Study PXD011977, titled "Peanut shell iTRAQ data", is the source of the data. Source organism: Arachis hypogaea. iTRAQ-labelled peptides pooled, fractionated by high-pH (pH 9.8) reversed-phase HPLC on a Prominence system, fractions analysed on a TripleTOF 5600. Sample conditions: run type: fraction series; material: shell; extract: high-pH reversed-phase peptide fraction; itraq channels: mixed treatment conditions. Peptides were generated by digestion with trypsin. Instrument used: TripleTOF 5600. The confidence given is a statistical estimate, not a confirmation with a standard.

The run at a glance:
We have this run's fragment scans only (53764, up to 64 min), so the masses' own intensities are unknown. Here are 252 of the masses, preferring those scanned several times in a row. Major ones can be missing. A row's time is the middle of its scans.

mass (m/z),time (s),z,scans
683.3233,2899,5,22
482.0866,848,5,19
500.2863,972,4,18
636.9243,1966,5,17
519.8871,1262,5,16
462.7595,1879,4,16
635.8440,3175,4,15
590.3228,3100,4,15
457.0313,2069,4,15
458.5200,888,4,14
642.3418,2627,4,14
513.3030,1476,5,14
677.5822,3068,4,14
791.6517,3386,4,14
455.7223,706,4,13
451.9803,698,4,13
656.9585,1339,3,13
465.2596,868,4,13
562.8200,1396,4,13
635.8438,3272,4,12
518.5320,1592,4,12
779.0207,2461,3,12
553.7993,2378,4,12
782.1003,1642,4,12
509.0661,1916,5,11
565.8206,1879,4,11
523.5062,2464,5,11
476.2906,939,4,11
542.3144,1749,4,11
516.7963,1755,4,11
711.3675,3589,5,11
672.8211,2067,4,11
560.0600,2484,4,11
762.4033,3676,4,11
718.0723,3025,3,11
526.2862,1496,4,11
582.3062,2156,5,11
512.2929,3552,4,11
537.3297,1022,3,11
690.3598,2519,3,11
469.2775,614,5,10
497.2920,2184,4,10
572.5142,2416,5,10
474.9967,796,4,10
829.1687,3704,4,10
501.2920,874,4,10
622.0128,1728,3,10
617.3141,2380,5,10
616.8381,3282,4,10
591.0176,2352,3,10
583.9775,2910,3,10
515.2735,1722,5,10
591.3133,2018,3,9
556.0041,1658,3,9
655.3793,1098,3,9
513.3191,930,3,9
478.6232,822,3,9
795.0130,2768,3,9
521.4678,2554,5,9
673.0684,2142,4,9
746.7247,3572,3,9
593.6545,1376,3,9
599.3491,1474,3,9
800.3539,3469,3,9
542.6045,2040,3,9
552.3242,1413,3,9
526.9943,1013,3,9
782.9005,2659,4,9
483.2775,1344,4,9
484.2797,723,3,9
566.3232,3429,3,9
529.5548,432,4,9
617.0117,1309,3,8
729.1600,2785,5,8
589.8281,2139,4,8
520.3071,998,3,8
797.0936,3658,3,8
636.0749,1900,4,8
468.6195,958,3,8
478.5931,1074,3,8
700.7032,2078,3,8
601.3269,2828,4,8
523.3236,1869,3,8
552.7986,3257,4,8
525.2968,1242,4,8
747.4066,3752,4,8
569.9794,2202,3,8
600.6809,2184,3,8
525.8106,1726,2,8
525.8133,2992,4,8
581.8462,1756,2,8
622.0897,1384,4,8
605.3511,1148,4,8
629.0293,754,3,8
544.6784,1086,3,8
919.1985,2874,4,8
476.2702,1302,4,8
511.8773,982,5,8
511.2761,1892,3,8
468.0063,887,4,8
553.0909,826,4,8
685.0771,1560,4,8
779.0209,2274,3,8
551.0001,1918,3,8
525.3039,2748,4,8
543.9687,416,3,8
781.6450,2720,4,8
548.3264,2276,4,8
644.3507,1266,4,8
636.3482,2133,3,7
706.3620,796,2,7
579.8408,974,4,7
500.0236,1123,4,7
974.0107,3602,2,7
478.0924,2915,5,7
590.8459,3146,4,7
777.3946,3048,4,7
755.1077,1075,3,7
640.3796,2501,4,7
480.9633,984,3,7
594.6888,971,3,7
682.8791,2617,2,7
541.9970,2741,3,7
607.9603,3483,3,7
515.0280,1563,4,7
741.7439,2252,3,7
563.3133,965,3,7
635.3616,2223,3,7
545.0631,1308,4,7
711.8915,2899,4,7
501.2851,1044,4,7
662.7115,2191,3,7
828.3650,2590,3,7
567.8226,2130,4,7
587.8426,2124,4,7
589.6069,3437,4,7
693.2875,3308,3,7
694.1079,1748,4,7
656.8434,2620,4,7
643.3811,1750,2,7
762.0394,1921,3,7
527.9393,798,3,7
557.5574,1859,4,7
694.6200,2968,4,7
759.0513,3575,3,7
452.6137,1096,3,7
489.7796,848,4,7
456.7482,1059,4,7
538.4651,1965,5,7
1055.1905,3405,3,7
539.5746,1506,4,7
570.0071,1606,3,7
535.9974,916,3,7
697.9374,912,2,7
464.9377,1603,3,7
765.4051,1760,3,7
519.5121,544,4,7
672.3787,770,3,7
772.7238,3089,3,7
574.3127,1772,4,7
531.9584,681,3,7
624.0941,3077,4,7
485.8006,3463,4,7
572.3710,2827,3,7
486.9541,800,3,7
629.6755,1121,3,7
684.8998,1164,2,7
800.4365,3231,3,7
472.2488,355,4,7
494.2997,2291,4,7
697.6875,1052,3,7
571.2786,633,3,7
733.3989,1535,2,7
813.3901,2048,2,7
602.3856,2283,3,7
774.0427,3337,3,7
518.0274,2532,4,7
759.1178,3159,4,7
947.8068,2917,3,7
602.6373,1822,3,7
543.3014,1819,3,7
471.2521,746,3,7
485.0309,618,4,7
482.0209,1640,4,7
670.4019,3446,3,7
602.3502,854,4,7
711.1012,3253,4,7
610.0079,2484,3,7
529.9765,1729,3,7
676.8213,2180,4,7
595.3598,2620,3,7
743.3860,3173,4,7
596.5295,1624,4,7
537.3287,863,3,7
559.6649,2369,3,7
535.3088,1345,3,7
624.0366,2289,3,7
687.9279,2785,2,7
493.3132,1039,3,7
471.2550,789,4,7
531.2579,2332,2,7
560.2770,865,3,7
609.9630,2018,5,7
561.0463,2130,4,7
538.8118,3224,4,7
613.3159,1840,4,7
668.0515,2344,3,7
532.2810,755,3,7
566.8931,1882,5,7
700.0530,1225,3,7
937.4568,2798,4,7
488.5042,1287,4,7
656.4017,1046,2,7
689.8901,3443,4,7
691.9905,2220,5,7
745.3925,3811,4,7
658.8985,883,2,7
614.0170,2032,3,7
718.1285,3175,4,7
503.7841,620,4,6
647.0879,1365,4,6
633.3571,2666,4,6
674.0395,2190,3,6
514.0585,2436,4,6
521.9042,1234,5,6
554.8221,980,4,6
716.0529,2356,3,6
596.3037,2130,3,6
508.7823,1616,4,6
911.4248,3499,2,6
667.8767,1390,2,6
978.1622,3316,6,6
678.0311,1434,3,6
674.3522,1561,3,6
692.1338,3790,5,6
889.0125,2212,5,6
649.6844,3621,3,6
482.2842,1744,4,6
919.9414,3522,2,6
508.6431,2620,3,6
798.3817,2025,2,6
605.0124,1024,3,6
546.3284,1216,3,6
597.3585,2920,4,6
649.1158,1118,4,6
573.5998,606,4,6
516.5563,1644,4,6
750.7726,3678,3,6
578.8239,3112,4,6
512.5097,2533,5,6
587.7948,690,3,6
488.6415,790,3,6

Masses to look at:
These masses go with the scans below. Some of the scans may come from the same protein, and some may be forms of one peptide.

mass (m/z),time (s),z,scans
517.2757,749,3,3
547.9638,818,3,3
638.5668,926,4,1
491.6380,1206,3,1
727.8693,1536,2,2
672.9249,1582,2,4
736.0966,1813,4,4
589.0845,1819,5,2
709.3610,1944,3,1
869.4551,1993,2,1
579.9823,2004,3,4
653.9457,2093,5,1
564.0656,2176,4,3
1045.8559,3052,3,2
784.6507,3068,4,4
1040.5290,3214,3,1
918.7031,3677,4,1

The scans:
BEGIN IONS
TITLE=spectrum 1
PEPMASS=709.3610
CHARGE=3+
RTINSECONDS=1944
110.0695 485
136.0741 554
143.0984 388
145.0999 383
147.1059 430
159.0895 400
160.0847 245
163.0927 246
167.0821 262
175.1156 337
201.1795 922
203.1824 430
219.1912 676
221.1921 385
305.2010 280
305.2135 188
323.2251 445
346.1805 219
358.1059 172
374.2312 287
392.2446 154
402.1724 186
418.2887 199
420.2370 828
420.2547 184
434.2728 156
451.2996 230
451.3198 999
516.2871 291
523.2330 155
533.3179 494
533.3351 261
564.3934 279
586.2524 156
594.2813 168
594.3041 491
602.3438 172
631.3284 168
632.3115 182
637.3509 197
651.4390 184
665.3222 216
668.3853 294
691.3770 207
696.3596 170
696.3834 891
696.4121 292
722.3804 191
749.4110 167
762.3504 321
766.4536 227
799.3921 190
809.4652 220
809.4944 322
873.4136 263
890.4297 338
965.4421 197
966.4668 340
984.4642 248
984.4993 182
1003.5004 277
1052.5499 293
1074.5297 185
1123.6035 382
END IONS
First choice: [iTRAQ8plex]-DLYIN[Deamidated]QAIQMDVAGNR
Posterior probability: 55%
Not ruled out: [iTRAQ8plex]-DLYINQ[Deamidated]AIQMDVAGNR (40%)
Too few site-determining ions to place the modification firmly.
From: 40S ribosomal protein S7 (Ahy_A04g017107, A0A445DA11)
What each peak is for the leading candidate:
696.38	b3
420.24	b1
136.07	imm. Y
533.32	b2
1123.60	b7
175.12	y1
762.35	y7
668.39	a3
1052.55	b6
516.29	y5
1003.50	y9
809.47	b4
346.18	y3
305.21	intact tag
1074.53	y10
392.24	a1

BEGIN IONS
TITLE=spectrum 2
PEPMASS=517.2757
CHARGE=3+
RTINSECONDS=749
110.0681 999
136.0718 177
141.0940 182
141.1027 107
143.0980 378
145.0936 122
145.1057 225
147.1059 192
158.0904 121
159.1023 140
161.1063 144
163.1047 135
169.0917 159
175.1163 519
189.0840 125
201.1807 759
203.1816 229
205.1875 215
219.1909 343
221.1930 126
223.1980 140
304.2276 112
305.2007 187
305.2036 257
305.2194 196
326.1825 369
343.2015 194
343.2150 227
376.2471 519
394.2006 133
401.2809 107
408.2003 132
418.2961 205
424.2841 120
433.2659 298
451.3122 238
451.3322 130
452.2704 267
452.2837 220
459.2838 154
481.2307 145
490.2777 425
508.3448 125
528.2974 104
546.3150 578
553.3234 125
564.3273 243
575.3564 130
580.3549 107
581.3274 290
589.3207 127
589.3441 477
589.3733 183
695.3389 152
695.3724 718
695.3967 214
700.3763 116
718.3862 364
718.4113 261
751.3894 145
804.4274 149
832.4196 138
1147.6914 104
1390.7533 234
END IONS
First choice: [iTRAQ8plex]-FENHEVFPAR
Posterior probability: 99%
From: diaminopimelate epimerase (Ahy_A06g026096, A0A445CJF2)
What each peak is:
695.37	b3
175.12	y1
589.34	y5
490.28	y4
326.18	y3-NH3
718.39	y6
581.33	b2
343.22	y3
452.28	b1
804.43	a4
481.23	b5^2+
832.42	b4
408.20	b4-NH3^2+
553.32	a2
158.09	y1-NH3
424.28	a1
700.38	y6-H2O

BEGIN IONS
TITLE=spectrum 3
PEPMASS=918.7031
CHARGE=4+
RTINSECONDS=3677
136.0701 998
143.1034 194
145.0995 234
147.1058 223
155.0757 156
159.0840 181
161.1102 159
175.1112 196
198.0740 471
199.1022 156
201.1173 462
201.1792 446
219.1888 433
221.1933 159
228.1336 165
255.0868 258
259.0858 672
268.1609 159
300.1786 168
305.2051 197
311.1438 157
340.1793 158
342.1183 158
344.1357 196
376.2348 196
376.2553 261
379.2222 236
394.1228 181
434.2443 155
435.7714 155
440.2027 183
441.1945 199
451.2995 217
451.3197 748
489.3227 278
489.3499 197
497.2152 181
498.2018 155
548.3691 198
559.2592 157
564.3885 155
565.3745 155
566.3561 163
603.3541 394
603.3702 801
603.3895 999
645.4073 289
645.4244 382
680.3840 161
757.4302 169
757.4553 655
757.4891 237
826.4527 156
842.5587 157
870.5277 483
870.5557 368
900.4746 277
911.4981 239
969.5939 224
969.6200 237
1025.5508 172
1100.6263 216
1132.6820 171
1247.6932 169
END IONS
First choice: [iTRAQ8plex]-ALNPGLVYDLDIDDYVAFLC[Carbamidomethyl]SIGYDNK[iTRAQ8plex]
Posterior probability: 90%
From: Subtilisin-like protease SBT1.4 (Ahy_A09g045403, A0A445BMB0)
What each peak is:
603.37	b3
451.32	y1
757.46	b5
870.53	b6
900.47	y5
376.26	b1
969.59	b7
394.12	int. DDY
1132.68	b8
1247.69	b9
680.38	y3

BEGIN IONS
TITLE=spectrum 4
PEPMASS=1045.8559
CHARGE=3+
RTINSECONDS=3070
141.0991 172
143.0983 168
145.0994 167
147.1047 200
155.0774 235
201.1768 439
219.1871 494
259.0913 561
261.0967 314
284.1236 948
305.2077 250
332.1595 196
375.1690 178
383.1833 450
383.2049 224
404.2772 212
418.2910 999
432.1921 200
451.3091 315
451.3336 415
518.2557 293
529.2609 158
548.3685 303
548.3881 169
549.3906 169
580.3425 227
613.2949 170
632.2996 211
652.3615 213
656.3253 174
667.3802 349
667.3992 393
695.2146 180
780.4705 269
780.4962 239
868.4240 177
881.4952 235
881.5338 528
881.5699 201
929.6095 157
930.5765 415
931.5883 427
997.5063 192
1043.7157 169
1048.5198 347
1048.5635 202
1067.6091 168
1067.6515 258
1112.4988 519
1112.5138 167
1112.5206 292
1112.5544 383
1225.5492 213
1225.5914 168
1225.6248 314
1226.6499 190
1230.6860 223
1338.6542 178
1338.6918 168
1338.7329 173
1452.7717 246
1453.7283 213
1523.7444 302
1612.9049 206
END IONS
First choice: [iTRAQ8plex]-ISM[Oxidation]SEEDLLNAPGEVYSVTLSEK[iTRAQ8plex]
Posterior probability: 99%
From: Plastocyanin (Ahy_B07g088157, A0A444YDW8)
What each peak is:
418.29	b1
284.12	int. PGE
881.53	y5
667.40	y3
1523.74	b11
780.47	y4
1230.69	y8
652.36	b3
1612.90	y12
868.42	b5
1225.59	b8
1338.69	b9
1067.61	y7
1112.51	b7

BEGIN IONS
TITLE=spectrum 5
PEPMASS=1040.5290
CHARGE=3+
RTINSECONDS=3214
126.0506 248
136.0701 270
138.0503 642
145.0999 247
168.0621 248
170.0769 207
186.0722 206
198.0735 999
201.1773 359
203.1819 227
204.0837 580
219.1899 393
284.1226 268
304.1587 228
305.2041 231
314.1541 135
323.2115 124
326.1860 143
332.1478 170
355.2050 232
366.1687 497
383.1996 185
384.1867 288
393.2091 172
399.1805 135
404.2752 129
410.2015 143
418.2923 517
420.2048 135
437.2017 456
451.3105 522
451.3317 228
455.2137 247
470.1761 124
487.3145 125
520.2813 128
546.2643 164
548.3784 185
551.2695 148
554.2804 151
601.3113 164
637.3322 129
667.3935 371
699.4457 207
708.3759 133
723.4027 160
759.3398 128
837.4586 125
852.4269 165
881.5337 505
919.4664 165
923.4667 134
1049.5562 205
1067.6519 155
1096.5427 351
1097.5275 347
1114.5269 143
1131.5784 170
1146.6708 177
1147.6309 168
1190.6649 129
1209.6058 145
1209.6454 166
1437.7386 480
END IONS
Against scan 4, the neutral mass is about 15.98 Da lighter. The peaks in common include scan 4's b1, y3 and y5. Moved by the same mass: scan 4's b5 to 852.43, b8 to 1209.61.
First choice: [iTRAQ8plex]-ISMSEEDLLNAPGEVYSVTLSEK[iTRAQ8plex]
Posterior probability: 90%
From: Plastocyanin (Ahy_B07g088157, A0A444YDW8)
What each peak is:
451.31	y1
418.29	b1
881.53	y5
667.39	y3
852.43	b5
723.40	b4
1209.61	b8
487.31	b2-H2O

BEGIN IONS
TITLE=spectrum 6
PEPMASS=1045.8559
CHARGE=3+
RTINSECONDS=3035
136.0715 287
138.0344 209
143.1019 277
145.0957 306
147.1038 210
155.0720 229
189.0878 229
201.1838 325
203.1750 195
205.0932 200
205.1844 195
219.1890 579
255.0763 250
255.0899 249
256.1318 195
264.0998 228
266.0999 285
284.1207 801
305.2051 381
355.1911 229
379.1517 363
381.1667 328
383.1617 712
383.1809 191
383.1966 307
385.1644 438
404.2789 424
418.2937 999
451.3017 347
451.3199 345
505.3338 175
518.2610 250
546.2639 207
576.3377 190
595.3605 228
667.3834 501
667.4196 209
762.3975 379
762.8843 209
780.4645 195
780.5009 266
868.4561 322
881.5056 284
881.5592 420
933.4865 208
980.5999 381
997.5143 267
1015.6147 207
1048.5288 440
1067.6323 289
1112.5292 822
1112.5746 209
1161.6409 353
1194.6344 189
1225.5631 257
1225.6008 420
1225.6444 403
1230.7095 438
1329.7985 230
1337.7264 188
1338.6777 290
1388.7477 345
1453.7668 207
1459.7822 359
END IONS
The same precursor as scan 4. Recurring here: scan 4's b1, b7, b8, b9, y3, y4, y7 and y8.
First choice: [iTRAQ8plex]-ISM[Oxidation]SEEDLLNAPGEVYSVTLSEK[iTRAQ8plex]
Posterior probability: 99%
From: Plastocyanin (Ahy_B07g088157, A0A444YDW8)
What each peak is:
418.29	b1
1112.53	b7
667.38	y3
1230.71	y8
1225.60	b8
980.60	y6
451.32	y1
868.46	b5
383.20	int. PGEV
1338.68	b9
1067.63	y7
933.49	b6-CH4SO
780.46	y4
505.33	b2

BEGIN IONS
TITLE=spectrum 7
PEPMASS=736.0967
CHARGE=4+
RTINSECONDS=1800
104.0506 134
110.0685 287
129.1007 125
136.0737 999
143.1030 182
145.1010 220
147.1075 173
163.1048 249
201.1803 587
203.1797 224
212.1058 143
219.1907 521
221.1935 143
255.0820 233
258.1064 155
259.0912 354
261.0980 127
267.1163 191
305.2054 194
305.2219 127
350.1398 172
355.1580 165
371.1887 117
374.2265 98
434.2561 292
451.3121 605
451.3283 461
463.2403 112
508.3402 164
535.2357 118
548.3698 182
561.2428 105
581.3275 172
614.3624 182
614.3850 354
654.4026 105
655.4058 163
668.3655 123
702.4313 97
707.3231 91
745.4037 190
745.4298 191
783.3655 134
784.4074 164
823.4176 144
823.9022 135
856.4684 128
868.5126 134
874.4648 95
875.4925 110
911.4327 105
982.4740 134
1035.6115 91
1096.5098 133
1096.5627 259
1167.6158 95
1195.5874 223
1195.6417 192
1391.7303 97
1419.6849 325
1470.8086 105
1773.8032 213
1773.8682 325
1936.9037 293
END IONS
First choice: [iTRAQ8plex]-EFSDQANVHSPEQYMEMYK[iTRAQ8plex]
Posterior probability: 99%
From: acetate--CoA ligase (Ahy_B06g084373, A0A444YRQ4)
What each peak is:
136.07	imm. Y
451.31	y1
614.39	y2
1419.68	b10
1936.90	b14
434.26	b1
110.07	imm. H
1195.59	b8
1773.80	b13
745.43	y3
581.33	b2
104.05	imm. M
982.47	b6
1096.51	b7
856.47	y4-H2O
668.37	b3
911.43	b5
874.46	y4

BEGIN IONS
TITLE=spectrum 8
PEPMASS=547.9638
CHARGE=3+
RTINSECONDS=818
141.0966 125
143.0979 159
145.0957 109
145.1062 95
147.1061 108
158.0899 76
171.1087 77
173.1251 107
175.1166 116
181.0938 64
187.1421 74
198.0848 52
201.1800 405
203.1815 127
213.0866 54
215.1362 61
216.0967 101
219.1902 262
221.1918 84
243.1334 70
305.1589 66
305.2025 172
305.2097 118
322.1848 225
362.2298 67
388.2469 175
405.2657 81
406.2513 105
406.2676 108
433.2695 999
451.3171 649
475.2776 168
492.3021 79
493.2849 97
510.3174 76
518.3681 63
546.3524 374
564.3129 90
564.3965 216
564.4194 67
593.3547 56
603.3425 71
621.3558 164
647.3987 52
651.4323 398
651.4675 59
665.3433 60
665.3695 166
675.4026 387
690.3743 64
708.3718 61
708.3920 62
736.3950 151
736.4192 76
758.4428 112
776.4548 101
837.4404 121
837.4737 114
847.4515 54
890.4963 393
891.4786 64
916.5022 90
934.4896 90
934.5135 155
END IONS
First choice: [iTRAQ8plex]-TSQSPTATIEFR
Posterior probability: 99%
From: Subtilisin-like protease SBT1.4 (Ahy_A09g045403, A0A445BMB0)
What each peak is:
322.18	y2
475.28	b2-H2O
665.37	y5
621.36	b3
736.40	y6
837.44	y7
305.21	intact tag
175.12	y1
406.27	b1
493.28	b2
564.31	y4
916.50	y8-H2O
934.49	y8
158.09	y1-NH3
603.34	b3-H2O
305.16	y2-NH3
690.37	b4-H2O
708.39	b4
593.35	a3

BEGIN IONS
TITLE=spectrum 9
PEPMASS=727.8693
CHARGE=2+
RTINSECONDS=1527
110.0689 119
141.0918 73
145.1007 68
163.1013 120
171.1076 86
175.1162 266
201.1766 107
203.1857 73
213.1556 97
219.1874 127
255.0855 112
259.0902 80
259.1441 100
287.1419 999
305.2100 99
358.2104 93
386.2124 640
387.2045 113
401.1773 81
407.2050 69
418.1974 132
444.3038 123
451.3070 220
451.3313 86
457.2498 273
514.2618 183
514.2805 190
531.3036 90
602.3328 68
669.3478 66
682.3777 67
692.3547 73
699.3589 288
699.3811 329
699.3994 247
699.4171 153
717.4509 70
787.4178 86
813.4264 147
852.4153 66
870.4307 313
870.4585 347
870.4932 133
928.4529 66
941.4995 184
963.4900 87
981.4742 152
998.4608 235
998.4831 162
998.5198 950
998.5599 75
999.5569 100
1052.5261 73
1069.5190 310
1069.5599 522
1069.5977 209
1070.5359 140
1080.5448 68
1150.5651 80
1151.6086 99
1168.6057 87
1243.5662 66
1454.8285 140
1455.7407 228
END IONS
First choice: [Acetyl]-MIVAGAGNPAINER
Posterior probability: 99%
From: Fe2OG dioxygenase domain-containing protein (Ahy_B05g074047, A0A444YXS1)
What each peak is:
287.14	b2
386.21	b3
699.38	y6
870.43	y8
1069.52	y11
457.25	b4
175.12	y1
514.26	b5
998.48	y10
981.47	y10-NH3
813.43	y7
418.20	y3
259.14	a2
1151.61	b12
358.21	a3
1168.61	y12
401.18	y3-NH3
1052.53	y11-NH3
602.33	y5
852.42	y8-H2O

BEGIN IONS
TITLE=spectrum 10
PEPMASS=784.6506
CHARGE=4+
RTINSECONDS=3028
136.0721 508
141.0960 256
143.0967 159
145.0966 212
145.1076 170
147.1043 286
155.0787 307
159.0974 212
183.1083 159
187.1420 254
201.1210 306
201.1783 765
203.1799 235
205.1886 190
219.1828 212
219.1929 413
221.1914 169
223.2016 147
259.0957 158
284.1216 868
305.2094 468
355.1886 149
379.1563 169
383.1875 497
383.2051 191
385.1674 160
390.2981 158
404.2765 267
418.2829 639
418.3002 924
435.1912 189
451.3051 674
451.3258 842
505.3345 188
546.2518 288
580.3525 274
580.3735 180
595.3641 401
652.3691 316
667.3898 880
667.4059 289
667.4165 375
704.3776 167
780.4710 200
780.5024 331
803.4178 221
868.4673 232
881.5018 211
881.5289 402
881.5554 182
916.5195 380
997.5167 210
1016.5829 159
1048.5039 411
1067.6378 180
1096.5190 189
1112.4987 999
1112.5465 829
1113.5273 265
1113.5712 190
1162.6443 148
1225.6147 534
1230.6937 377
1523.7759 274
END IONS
The same neutral mass as scan 4, at another charge. The peaks in common include that scan's b3, b7, b8, b11, y3, y4, y5 and y8.
First choice: [iTRAQ8plex]-ISM[Oxidation]SEEDLLNAPGEVYSVTLSEK[iTRAQ8plex]
Posterior probability: 99%
From: Plastocyanin (Ahy_B07g088157, A0A444YDW8)
What each peak is:
1112.50	b7
418.30	b1
667.39	y3
451.33	y1
1225.61	b8
881.53	y5
1230.69	y8
652.37	b3
580.35	y2
1523.78	b11
780.47	y4
505.33	b2
1067.64	y7
390.30	a1

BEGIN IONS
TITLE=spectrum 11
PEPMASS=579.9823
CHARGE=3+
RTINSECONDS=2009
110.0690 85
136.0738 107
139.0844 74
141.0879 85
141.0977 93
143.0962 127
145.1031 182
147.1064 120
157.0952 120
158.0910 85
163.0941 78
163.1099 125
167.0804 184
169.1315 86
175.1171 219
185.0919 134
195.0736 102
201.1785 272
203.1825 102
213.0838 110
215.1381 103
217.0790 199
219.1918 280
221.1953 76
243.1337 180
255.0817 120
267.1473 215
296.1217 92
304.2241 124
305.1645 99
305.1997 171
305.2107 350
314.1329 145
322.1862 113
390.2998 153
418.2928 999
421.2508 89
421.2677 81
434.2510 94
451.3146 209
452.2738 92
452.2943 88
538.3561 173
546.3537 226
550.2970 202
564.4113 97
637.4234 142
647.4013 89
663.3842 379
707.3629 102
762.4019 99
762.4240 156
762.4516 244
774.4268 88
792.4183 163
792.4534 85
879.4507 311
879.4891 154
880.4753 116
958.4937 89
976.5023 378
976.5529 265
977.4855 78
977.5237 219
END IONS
First choice: [iTRAQ8plex]-LQTDPSELEVFR
Posterior probability: 99%
From: Amidase (Ahy_B09g096594, A0A444XLJ1)
What each peak is:
418.29	b1
663.38	y5
976.50	y8
305.21	intact tag
879.45	y7
546.35	b2
175.12	y1
550.30	y4
792.42	y6
762.42	b4
390.30	a1
314.13	int. TDP
322.19	y2
305.16	y2-NH3
296.12	int. TDP-H2O
647.40	b3
958.49	y8-H2O
421.25	y3
158.09	y1-NH3

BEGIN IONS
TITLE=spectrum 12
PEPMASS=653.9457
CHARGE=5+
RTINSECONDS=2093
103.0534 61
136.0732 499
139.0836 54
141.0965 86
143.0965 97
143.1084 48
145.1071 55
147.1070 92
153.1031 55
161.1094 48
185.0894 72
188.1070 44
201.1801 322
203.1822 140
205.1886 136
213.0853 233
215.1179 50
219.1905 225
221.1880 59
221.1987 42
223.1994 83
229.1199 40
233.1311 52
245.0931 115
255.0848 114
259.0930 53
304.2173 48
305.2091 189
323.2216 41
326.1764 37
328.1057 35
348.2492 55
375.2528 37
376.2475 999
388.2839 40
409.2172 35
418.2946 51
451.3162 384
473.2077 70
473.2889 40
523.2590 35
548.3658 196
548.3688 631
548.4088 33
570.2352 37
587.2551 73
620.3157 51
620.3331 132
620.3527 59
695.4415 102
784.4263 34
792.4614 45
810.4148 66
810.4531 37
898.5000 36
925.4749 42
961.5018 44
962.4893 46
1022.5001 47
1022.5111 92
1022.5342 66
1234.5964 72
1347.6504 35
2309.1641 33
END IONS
First choice: [iTRAQ8plex]-APM[Oxidation]IDNPDFK[iTRAQ8plex]DDPDLYVFPK[iTRAQ8plex]
Posterior probability: 90%
From: Calreticulin (Ahy_A09g044816, A0A445BKU9)
What each peak is:
376.25	b1
548.37	y2
136.07	imm. Y
451.32	y1
213.09	int. PD
305.21	intact tag
620.33	b3
245.09	int. PM[Oxidation]
695.44	y3
185.09	int. PD-CO
473.21	int. PM[Oxidation]ID
348.25	a1
1022.50	int. PDFK[iTRAQ8plex]DD
962.49	b6
2309.16	b15

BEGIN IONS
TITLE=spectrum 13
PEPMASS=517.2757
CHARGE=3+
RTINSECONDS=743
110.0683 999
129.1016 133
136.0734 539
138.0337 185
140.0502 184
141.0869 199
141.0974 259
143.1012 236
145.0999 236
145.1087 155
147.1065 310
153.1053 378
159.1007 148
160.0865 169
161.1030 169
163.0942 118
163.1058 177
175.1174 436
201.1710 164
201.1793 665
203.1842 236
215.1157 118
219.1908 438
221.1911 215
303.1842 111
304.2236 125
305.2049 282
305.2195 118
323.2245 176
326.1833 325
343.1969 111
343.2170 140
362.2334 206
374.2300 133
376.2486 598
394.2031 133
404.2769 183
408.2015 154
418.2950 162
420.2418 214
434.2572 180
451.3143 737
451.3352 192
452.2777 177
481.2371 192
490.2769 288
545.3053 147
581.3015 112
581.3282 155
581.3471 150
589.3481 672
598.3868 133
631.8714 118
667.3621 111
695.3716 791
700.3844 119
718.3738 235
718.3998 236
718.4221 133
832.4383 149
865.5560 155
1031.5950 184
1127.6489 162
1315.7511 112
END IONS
The same precursor as scan 2 and at about the same time. The peaks in common include that scan's b2, b3, b4, b5^2+, y1, y4, y5 and y6.
First choice: [iTRAQ8plex]-FENHEVFPAR
Posterior probability: 99%
From: diaminopimelate epimerase (Ahy_A06g026096, A0A445CJF2)
What each peak is:
695.37	b3
589.35	y5
175.12	y1
326.18	y3-NH3
490.28	y4
718.40	y6
481.24	b5^2+
452.28	b1
581.33	b2
408.20	b4-NH3^2+
832.44	b4
700.38	y6-H2O
667.36	a3

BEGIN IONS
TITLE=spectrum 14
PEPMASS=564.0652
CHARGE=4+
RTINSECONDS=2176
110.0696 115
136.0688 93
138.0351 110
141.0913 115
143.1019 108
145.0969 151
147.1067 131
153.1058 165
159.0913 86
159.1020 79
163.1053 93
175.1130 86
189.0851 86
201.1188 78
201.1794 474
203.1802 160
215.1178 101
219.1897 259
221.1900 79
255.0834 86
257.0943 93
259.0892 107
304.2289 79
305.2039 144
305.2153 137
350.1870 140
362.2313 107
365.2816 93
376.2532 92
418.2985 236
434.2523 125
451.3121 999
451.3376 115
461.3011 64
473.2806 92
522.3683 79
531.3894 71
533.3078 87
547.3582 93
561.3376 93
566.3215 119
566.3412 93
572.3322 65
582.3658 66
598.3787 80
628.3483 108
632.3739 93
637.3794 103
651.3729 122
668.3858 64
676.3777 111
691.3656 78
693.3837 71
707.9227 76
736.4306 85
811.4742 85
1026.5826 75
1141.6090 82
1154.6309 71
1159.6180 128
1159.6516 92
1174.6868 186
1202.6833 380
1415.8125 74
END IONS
First choice: [iTRAQ8plex]-LEELREQVLGSEDK[iTRAQ8plex]
Posterior probability: 99%
From: Cyanobacterial aminoacyl-tRNA synthetase CAAD domain-containing protein (Ahy_Scaffold1g107513, A0A444WW96)
What each peak is:
451.31	y1
1202.68	b7
418.30	b1
305.22	intact tag
651.37	b8^2+
676.38	b3
566.34	y2
473.28	b5^2+
736.43	b10^2+
707.92	b9^2+

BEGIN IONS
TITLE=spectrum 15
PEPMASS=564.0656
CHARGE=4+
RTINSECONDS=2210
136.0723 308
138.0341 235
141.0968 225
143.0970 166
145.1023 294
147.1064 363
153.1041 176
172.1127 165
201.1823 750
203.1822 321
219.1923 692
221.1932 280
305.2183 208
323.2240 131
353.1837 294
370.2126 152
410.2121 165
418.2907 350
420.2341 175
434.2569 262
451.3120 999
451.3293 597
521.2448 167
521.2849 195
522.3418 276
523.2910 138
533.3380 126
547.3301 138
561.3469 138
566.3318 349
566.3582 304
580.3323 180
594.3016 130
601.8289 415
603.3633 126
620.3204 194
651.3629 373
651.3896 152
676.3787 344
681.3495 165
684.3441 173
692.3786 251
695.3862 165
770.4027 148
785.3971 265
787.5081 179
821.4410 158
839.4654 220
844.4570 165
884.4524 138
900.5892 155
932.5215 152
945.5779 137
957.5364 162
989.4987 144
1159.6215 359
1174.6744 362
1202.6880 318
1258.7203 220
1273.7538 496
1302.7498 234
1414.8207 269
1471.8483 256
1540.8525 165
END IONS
Same precursor as scan 14. Shared peaks include that scan's b1, b3, b7, b8^2+, y1 and y2.
First choice: [iTRAQ8plex]-LEELREQVLGSEDK[iTRAQ8plex]
Posterior probability: 99%
From: Cyanobacterial aminoacyl-tRNA synthetase CAAD domain-containing protein (Ahy_Scaffold1g107513, A0A444WW96)
What each peak is:
451.31	y1
601.83	b7^2+
651.36	b8^2+
1174.67	a7
418.29	b1
566.33	y2
676.38	b3
1202.69	b7
1414.82	b9
1471.85	b10
695.39	y3
844.46	b12^2+
1540.85	b11-H2O
821.44	y5-H2O
547.33	b2
945.58	b5

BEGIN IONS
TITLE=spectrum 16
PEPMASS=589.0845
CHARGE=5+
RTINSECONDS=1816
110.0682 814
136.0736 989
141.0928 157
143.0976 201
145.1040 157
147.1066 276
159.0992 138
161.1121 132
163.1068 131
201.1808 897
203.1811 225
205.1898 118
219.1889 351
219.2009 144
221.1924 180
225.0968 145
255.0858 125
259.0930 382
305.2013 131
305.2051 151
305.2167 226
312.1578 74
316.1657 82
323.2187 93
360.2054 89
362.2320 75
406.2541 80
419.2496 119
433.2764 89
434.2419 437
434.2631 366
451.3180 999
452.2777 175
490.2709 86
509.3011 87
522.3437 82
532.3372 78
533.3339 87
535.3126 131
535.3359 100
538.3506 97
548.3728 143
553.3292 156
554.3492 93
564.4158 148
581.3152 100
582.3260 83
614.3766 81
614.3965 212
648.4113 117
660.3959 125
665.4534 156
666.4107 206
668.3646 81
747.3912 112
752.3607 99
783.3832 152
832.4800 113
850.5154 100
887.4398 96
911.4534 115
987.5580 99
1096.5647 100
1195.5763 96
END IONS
Same neutral mass as scan 7, in a different charge state and at about the same time. Shared peaks include scan 7's b1, b2, b3, b5, b8, y1 and y2.
First choice: [iTRAQ8plex]-EFSDQANVHSPEQYMEMYK[iTRAQ8plex]
Posterior probability: 90%
From: acetate--CoA ligase (Ahy_B06g084373, A0A444YRQ4)
What each peak is:
451.32	y1
136.07	imm. Y
434.26	b1
553.33	a2
783.38	b4
911.45	b5
581.32	b2
1195.58	b8
614.38	y2
668.36	b3
406.25	a1

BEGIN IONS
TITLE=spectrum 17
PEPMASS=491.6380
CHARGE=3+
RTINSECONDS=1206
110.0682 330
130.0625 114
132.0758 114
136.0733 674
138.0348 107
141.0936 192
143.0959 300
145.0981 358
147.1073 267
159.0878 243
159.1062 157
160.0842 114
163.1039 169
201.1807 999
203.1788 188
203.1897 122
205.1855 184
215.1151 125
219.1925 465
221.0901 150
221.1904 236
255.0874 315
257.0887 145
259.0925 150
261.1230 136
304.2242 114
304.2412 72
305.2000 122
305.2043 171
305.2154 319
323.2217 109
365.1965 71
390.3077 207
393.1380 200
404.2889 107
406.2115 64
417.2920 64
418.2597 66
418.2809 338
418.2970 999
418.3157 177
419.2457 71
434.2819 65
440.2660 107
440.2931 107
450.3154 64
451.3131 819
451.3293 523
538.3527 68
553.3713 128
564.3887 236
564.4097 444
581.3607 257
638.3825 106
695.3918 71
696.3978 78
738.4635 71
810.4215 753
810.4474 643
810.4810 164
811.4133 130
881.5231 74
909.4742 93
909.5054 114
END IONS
First choice: [iTRAQ8plex]-LYGGDVLK[iTRAQ8plex]
Posterior probability: 99%
From: Amidase (Ahy_B09g096594, A0A444XLJ1)
What each peak is:
418.30	b1
451.31	y1
810.42	b5
136.07	imm. Y
564.41	y2
305.22	intact tag
581.36	b2
390.31	a1
393.14	int. YGGD
553.37	a2
909.51	b6
638.38	b3
695.39	b4
418.26	y5^2+

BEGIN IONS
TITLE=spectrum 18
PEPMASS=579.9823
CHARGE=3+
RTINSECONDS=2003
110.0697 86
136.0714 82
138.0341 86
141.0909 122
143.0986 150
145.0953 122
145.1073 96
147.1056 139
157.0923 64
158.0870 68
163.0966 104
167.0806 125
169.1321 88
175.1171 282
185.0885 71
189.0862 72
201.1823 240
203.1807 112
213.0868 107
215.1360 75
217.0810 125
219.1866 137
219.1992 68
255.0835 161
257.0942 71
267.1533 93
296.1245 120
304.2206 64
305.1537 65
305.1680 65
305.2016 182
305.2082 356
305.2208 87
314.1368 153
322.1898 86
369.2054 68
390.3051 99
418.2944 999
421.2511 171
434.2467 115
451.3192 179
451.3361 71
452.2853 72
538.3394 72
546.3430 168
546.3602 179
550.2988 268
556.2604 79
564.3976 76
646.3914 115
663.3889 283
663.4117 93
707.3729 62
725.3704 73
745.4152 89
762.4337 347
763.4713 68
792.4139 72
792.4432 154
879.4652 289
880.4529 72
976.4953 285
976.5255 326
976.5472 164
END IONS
The same precursor as scan 11 and at about the same time. Shared peaks include that scan's y1, y2, y3, y4, y5, y6, y7 and y8.
First choice: [iTRAQ8plex]-LQTDPSELEVFR
Posterior probability: 99%
From: Amidase (Ahy_B09g096594, A0A444XLJ1)
What each peak is:
418.29	b1
762.43	b4
879.47	y7
976.50	y8
663.39	y5
175.12	y1
550.30	y4
546.36	b2
421.25	y3
314.14	int. TDP
296.12	int. TDP-H2O
390.31	a1
745.42	b4-NH3
322.19	y2
556.26	int. PSELE
792.41	y6

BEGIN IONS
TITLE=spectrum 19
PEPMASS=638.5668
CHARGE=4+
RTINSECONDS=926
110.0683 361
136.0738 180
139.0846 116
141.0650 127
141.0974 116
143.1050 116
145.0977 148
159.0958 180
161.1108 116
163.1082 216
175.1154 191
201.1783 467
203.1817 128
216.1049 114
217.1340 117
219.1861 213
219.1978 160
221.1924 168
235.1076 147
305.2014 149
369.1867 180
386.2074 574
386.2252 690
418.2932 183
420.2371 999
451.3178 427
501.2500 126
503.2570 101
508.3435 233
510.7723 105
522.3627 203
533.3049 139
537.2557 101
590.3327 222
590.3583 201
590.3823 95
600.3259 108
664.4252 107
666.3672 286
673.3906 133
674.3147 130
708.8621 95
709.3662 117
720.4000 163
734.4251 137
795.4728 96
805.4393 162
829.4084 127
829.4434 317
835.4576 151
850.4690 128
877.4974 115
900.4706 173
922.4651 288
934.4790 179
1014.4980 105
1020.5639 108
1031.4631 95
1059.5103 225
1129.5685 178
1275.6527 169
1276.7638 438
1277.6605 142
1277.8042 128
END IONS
First choice: [iTRAQ8plex]-DLGTGGESNPFIHGAGHVDPNR
Posterior probability: 90%
From: Subtilisin-like protease SBT1.4 (Ahy_A09g045403, A0A445BMB0)
What each peak is:
420.24	b1
386.21	y3
922.47	y9
1059.51	y10
369.19	y6^2+
934.48	b7
805.44	b6
673.39	b4-H2O
501.25	y4
709.37	y13^2+ iso1
708.86	y13^2+

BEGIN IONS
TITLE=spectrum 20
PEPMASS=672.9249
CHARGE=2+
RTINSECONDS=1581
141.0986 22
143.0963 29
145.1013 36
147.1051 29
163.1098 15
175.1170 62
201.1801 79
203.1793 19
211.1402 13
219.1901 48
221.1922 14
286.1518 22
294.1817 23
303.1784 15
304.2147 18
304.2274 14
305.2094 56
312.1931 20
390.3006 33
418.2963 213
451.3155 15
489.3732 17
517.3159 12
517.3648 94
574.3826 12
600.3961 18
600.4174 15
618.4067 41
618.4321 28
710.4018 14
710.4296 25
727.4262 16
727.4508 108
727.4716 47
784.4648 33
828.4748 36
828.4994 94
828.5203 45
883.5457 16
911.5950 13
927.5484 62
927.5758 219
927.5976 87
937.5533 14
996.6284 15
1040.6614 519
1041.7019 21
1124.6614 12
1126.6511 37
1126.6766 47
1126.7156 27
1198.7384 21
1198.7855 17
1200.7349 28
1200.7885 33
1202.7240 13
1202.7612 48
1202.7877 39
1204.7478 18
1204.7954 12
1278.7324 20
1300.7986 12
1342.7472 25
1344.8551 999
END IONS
First choice: [iTRAQ8plex]-LVTPLTLQR
Posterior probability: 99%
From: 40S ribosomal protein S6 (Ahy_A09g045942, A0A445BNH3)
What each peak is:
1344.86	prec
927.58	y8
418.30	b1
727.45	y6
517.36	b2
828.50	y7
175.12	y1
618.41	b3
390.30	a1
710.43	y6-NH3
294.18	int. TPL-H2O
286.15	y2-NH3
312.19	int. TPL
600.40	b3-H2O
489.37	a2
303.18	y2
911.60	b6-H2O
517.32	y4

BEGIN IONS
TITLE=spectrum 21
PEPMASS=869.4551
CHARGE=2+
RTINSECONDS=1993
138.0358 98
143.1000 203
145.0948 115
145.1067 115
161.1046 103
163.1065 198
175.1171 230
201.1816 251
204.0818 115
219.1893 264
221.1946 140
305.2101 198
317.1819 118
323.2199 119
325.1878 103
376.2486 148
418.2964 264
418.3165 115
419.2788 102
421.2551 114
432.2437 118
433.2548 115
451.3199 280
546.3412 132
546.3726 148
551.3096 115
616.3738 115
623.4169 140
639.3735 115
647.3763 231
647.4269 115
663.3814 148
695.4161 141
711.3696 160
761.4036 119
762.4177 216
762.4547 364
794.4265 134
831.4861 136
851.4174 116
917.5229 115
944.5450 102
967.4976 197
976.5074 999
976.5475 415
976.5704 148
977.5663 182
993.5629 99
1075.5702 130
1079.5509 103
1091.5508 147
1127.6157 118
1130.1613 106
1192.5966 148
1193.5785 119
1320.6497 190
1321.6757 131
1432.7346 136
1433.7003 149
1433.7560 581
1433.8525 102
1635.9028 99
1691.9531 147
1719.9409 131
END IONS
The same neutral mass as scan 11, in a different charge state and at about the same time. Recurring here: that scan's b1, b4, y1, y3, y5 and y8.
First choice: [iTRAQ8plex]-LQTDPSELEVFR
Posterior probability: 99%
From: Amidase (Ahy_B09g096594, A0A444XLJ1)
What each peak is:
976.51	y8
418.30	b1
175.12	y1
762.42	b4
305.21	intact tag
1320.65	y11
663.38	y5
1192.60	y10
1091.55	y9
1075.57	b7
421.26	y3

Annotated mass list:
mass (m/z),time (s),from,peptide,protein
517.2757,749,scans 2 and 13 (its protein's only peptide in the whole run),[iTRAQ8plex]-FENHEVFPAR,diaminopimelate epimerase (A0A445CJF2) (rests on one peptide)
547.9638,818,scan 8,[iTRAQ8plex]-TSQSPTATIEFR,Subtilisin-like protease SBT1.4 (A0A445BMB0)
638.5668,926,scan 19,[iTRAQ8plex]-DLGTGGESNPFIHGAGHVDPNR,Subtilisin-like protease SBT1.4 (A0A445BMB0)
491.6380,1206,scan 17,[iTRAQ8plex]-LYGGDVLK[iTRAQ8plex],Amidase (A0A444XLJ1)
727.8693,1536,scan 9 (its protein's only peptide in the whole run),[Acetyl]-MIVAGAGNPAINER,Fe2OG dioxygenase domain-containing protein (A0A444YXS1) (rests on one peptide)
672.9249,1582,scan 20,[iTRAQ8plex]-LVTPLTLQR,40S ribosomal protein S6 (A0A445BNH3)
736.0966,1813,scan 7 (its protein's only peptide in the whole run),[iTRAQ8plex]-EFSDQANVHSPEQYMEMYK[iTRAQ8plex],acetate--CoA ligase (A0A444YRQ4) (rests on one peptide)
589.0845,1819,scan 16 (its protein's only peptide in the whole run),[iTRAQ8plex]-EFSDQANVHSPEQYMEMYK[iTRAQ8plex],acetate--CoA ligase (A0A444YRQ4) (rests on one peptide)
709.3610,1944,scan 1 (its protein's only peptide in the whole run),[iTRAQ8plex]-DLYIN[Deamidated]QAIQMDVAGNR (site uncertain),40S ribosomal protein S7 (A0A445DA11) (rests on one peptide)
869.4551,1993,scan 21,[iTRAQ8plex]-LQTDPSELEVFR,Amidase (A0A444XLJ1)
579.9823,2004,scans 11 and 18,[iTRAQ8plex]-LQTDPSELEVFR,Amidase (A0A444XLJ1)
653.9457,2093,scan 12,[iTRAQ8plex]-APM[Oxidation]IDNPDFK[iTRAQ8plex]DDPDLYVFPK[iTRAQ8plex],Calreticulin (A0A445BKU9)
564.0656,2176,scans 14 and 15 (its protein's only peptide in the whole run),[iTRAQ8plex]-LEELREQVLGSEDK[iTRAQ8plex],Cyanobacterial aminoacyl-tRNA synthetase CAAD domain-containing protein (A0A444WW96) (rests on one peptide)
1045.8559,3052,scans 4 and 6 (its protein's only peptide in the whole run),[iTRAQ8plex]-ISM[Oxidation]SEEDLLNAPGEVYSVTLSEK[iTRAQ8plex],Plastocyanin (A0A444YDW8) (rests on one peptide)
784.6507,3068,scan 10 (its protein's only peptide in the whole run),[iTRAQ8plex]-ISM[Oxidation]SEEDLLNAPGEVYSVTLSEK[iTRAQ8plex],Plastocyanin (A0A444YDW8) (rests on one peptide)
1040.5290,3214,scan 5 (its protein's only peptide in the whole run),[iTRAQ8plex]-ISMSEEDLLNAPGEVYSVTLSEK[iTRAQ8plex],Plastocyanin (A0A444YDW8) (rests on one peptide)
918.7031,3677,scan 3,[iTRAQ8plex]-ALNPGLVYDLDIDDYVAFLC[Carbamidomethyl]SIGYDNK[iTRAQ8plex],Subtilisin-like protease SBT1.4 (A0A445BMB0)

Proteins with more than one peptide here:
- Scans 3, 8 and 19: 3 peptides of Subtilisin-like protease SBT1.4 (Ahy_A09g045403, A0A445BMB0). These scans cover residues 472-483 and 597-645 of its 783 residues.
- Scans 11, 17, 18 and 21: 2 peptides of Amidase (Ahy_B09g096594, A0A444XLJ1). These scans cover residues 244-251 and 369-380 of its 450 residues.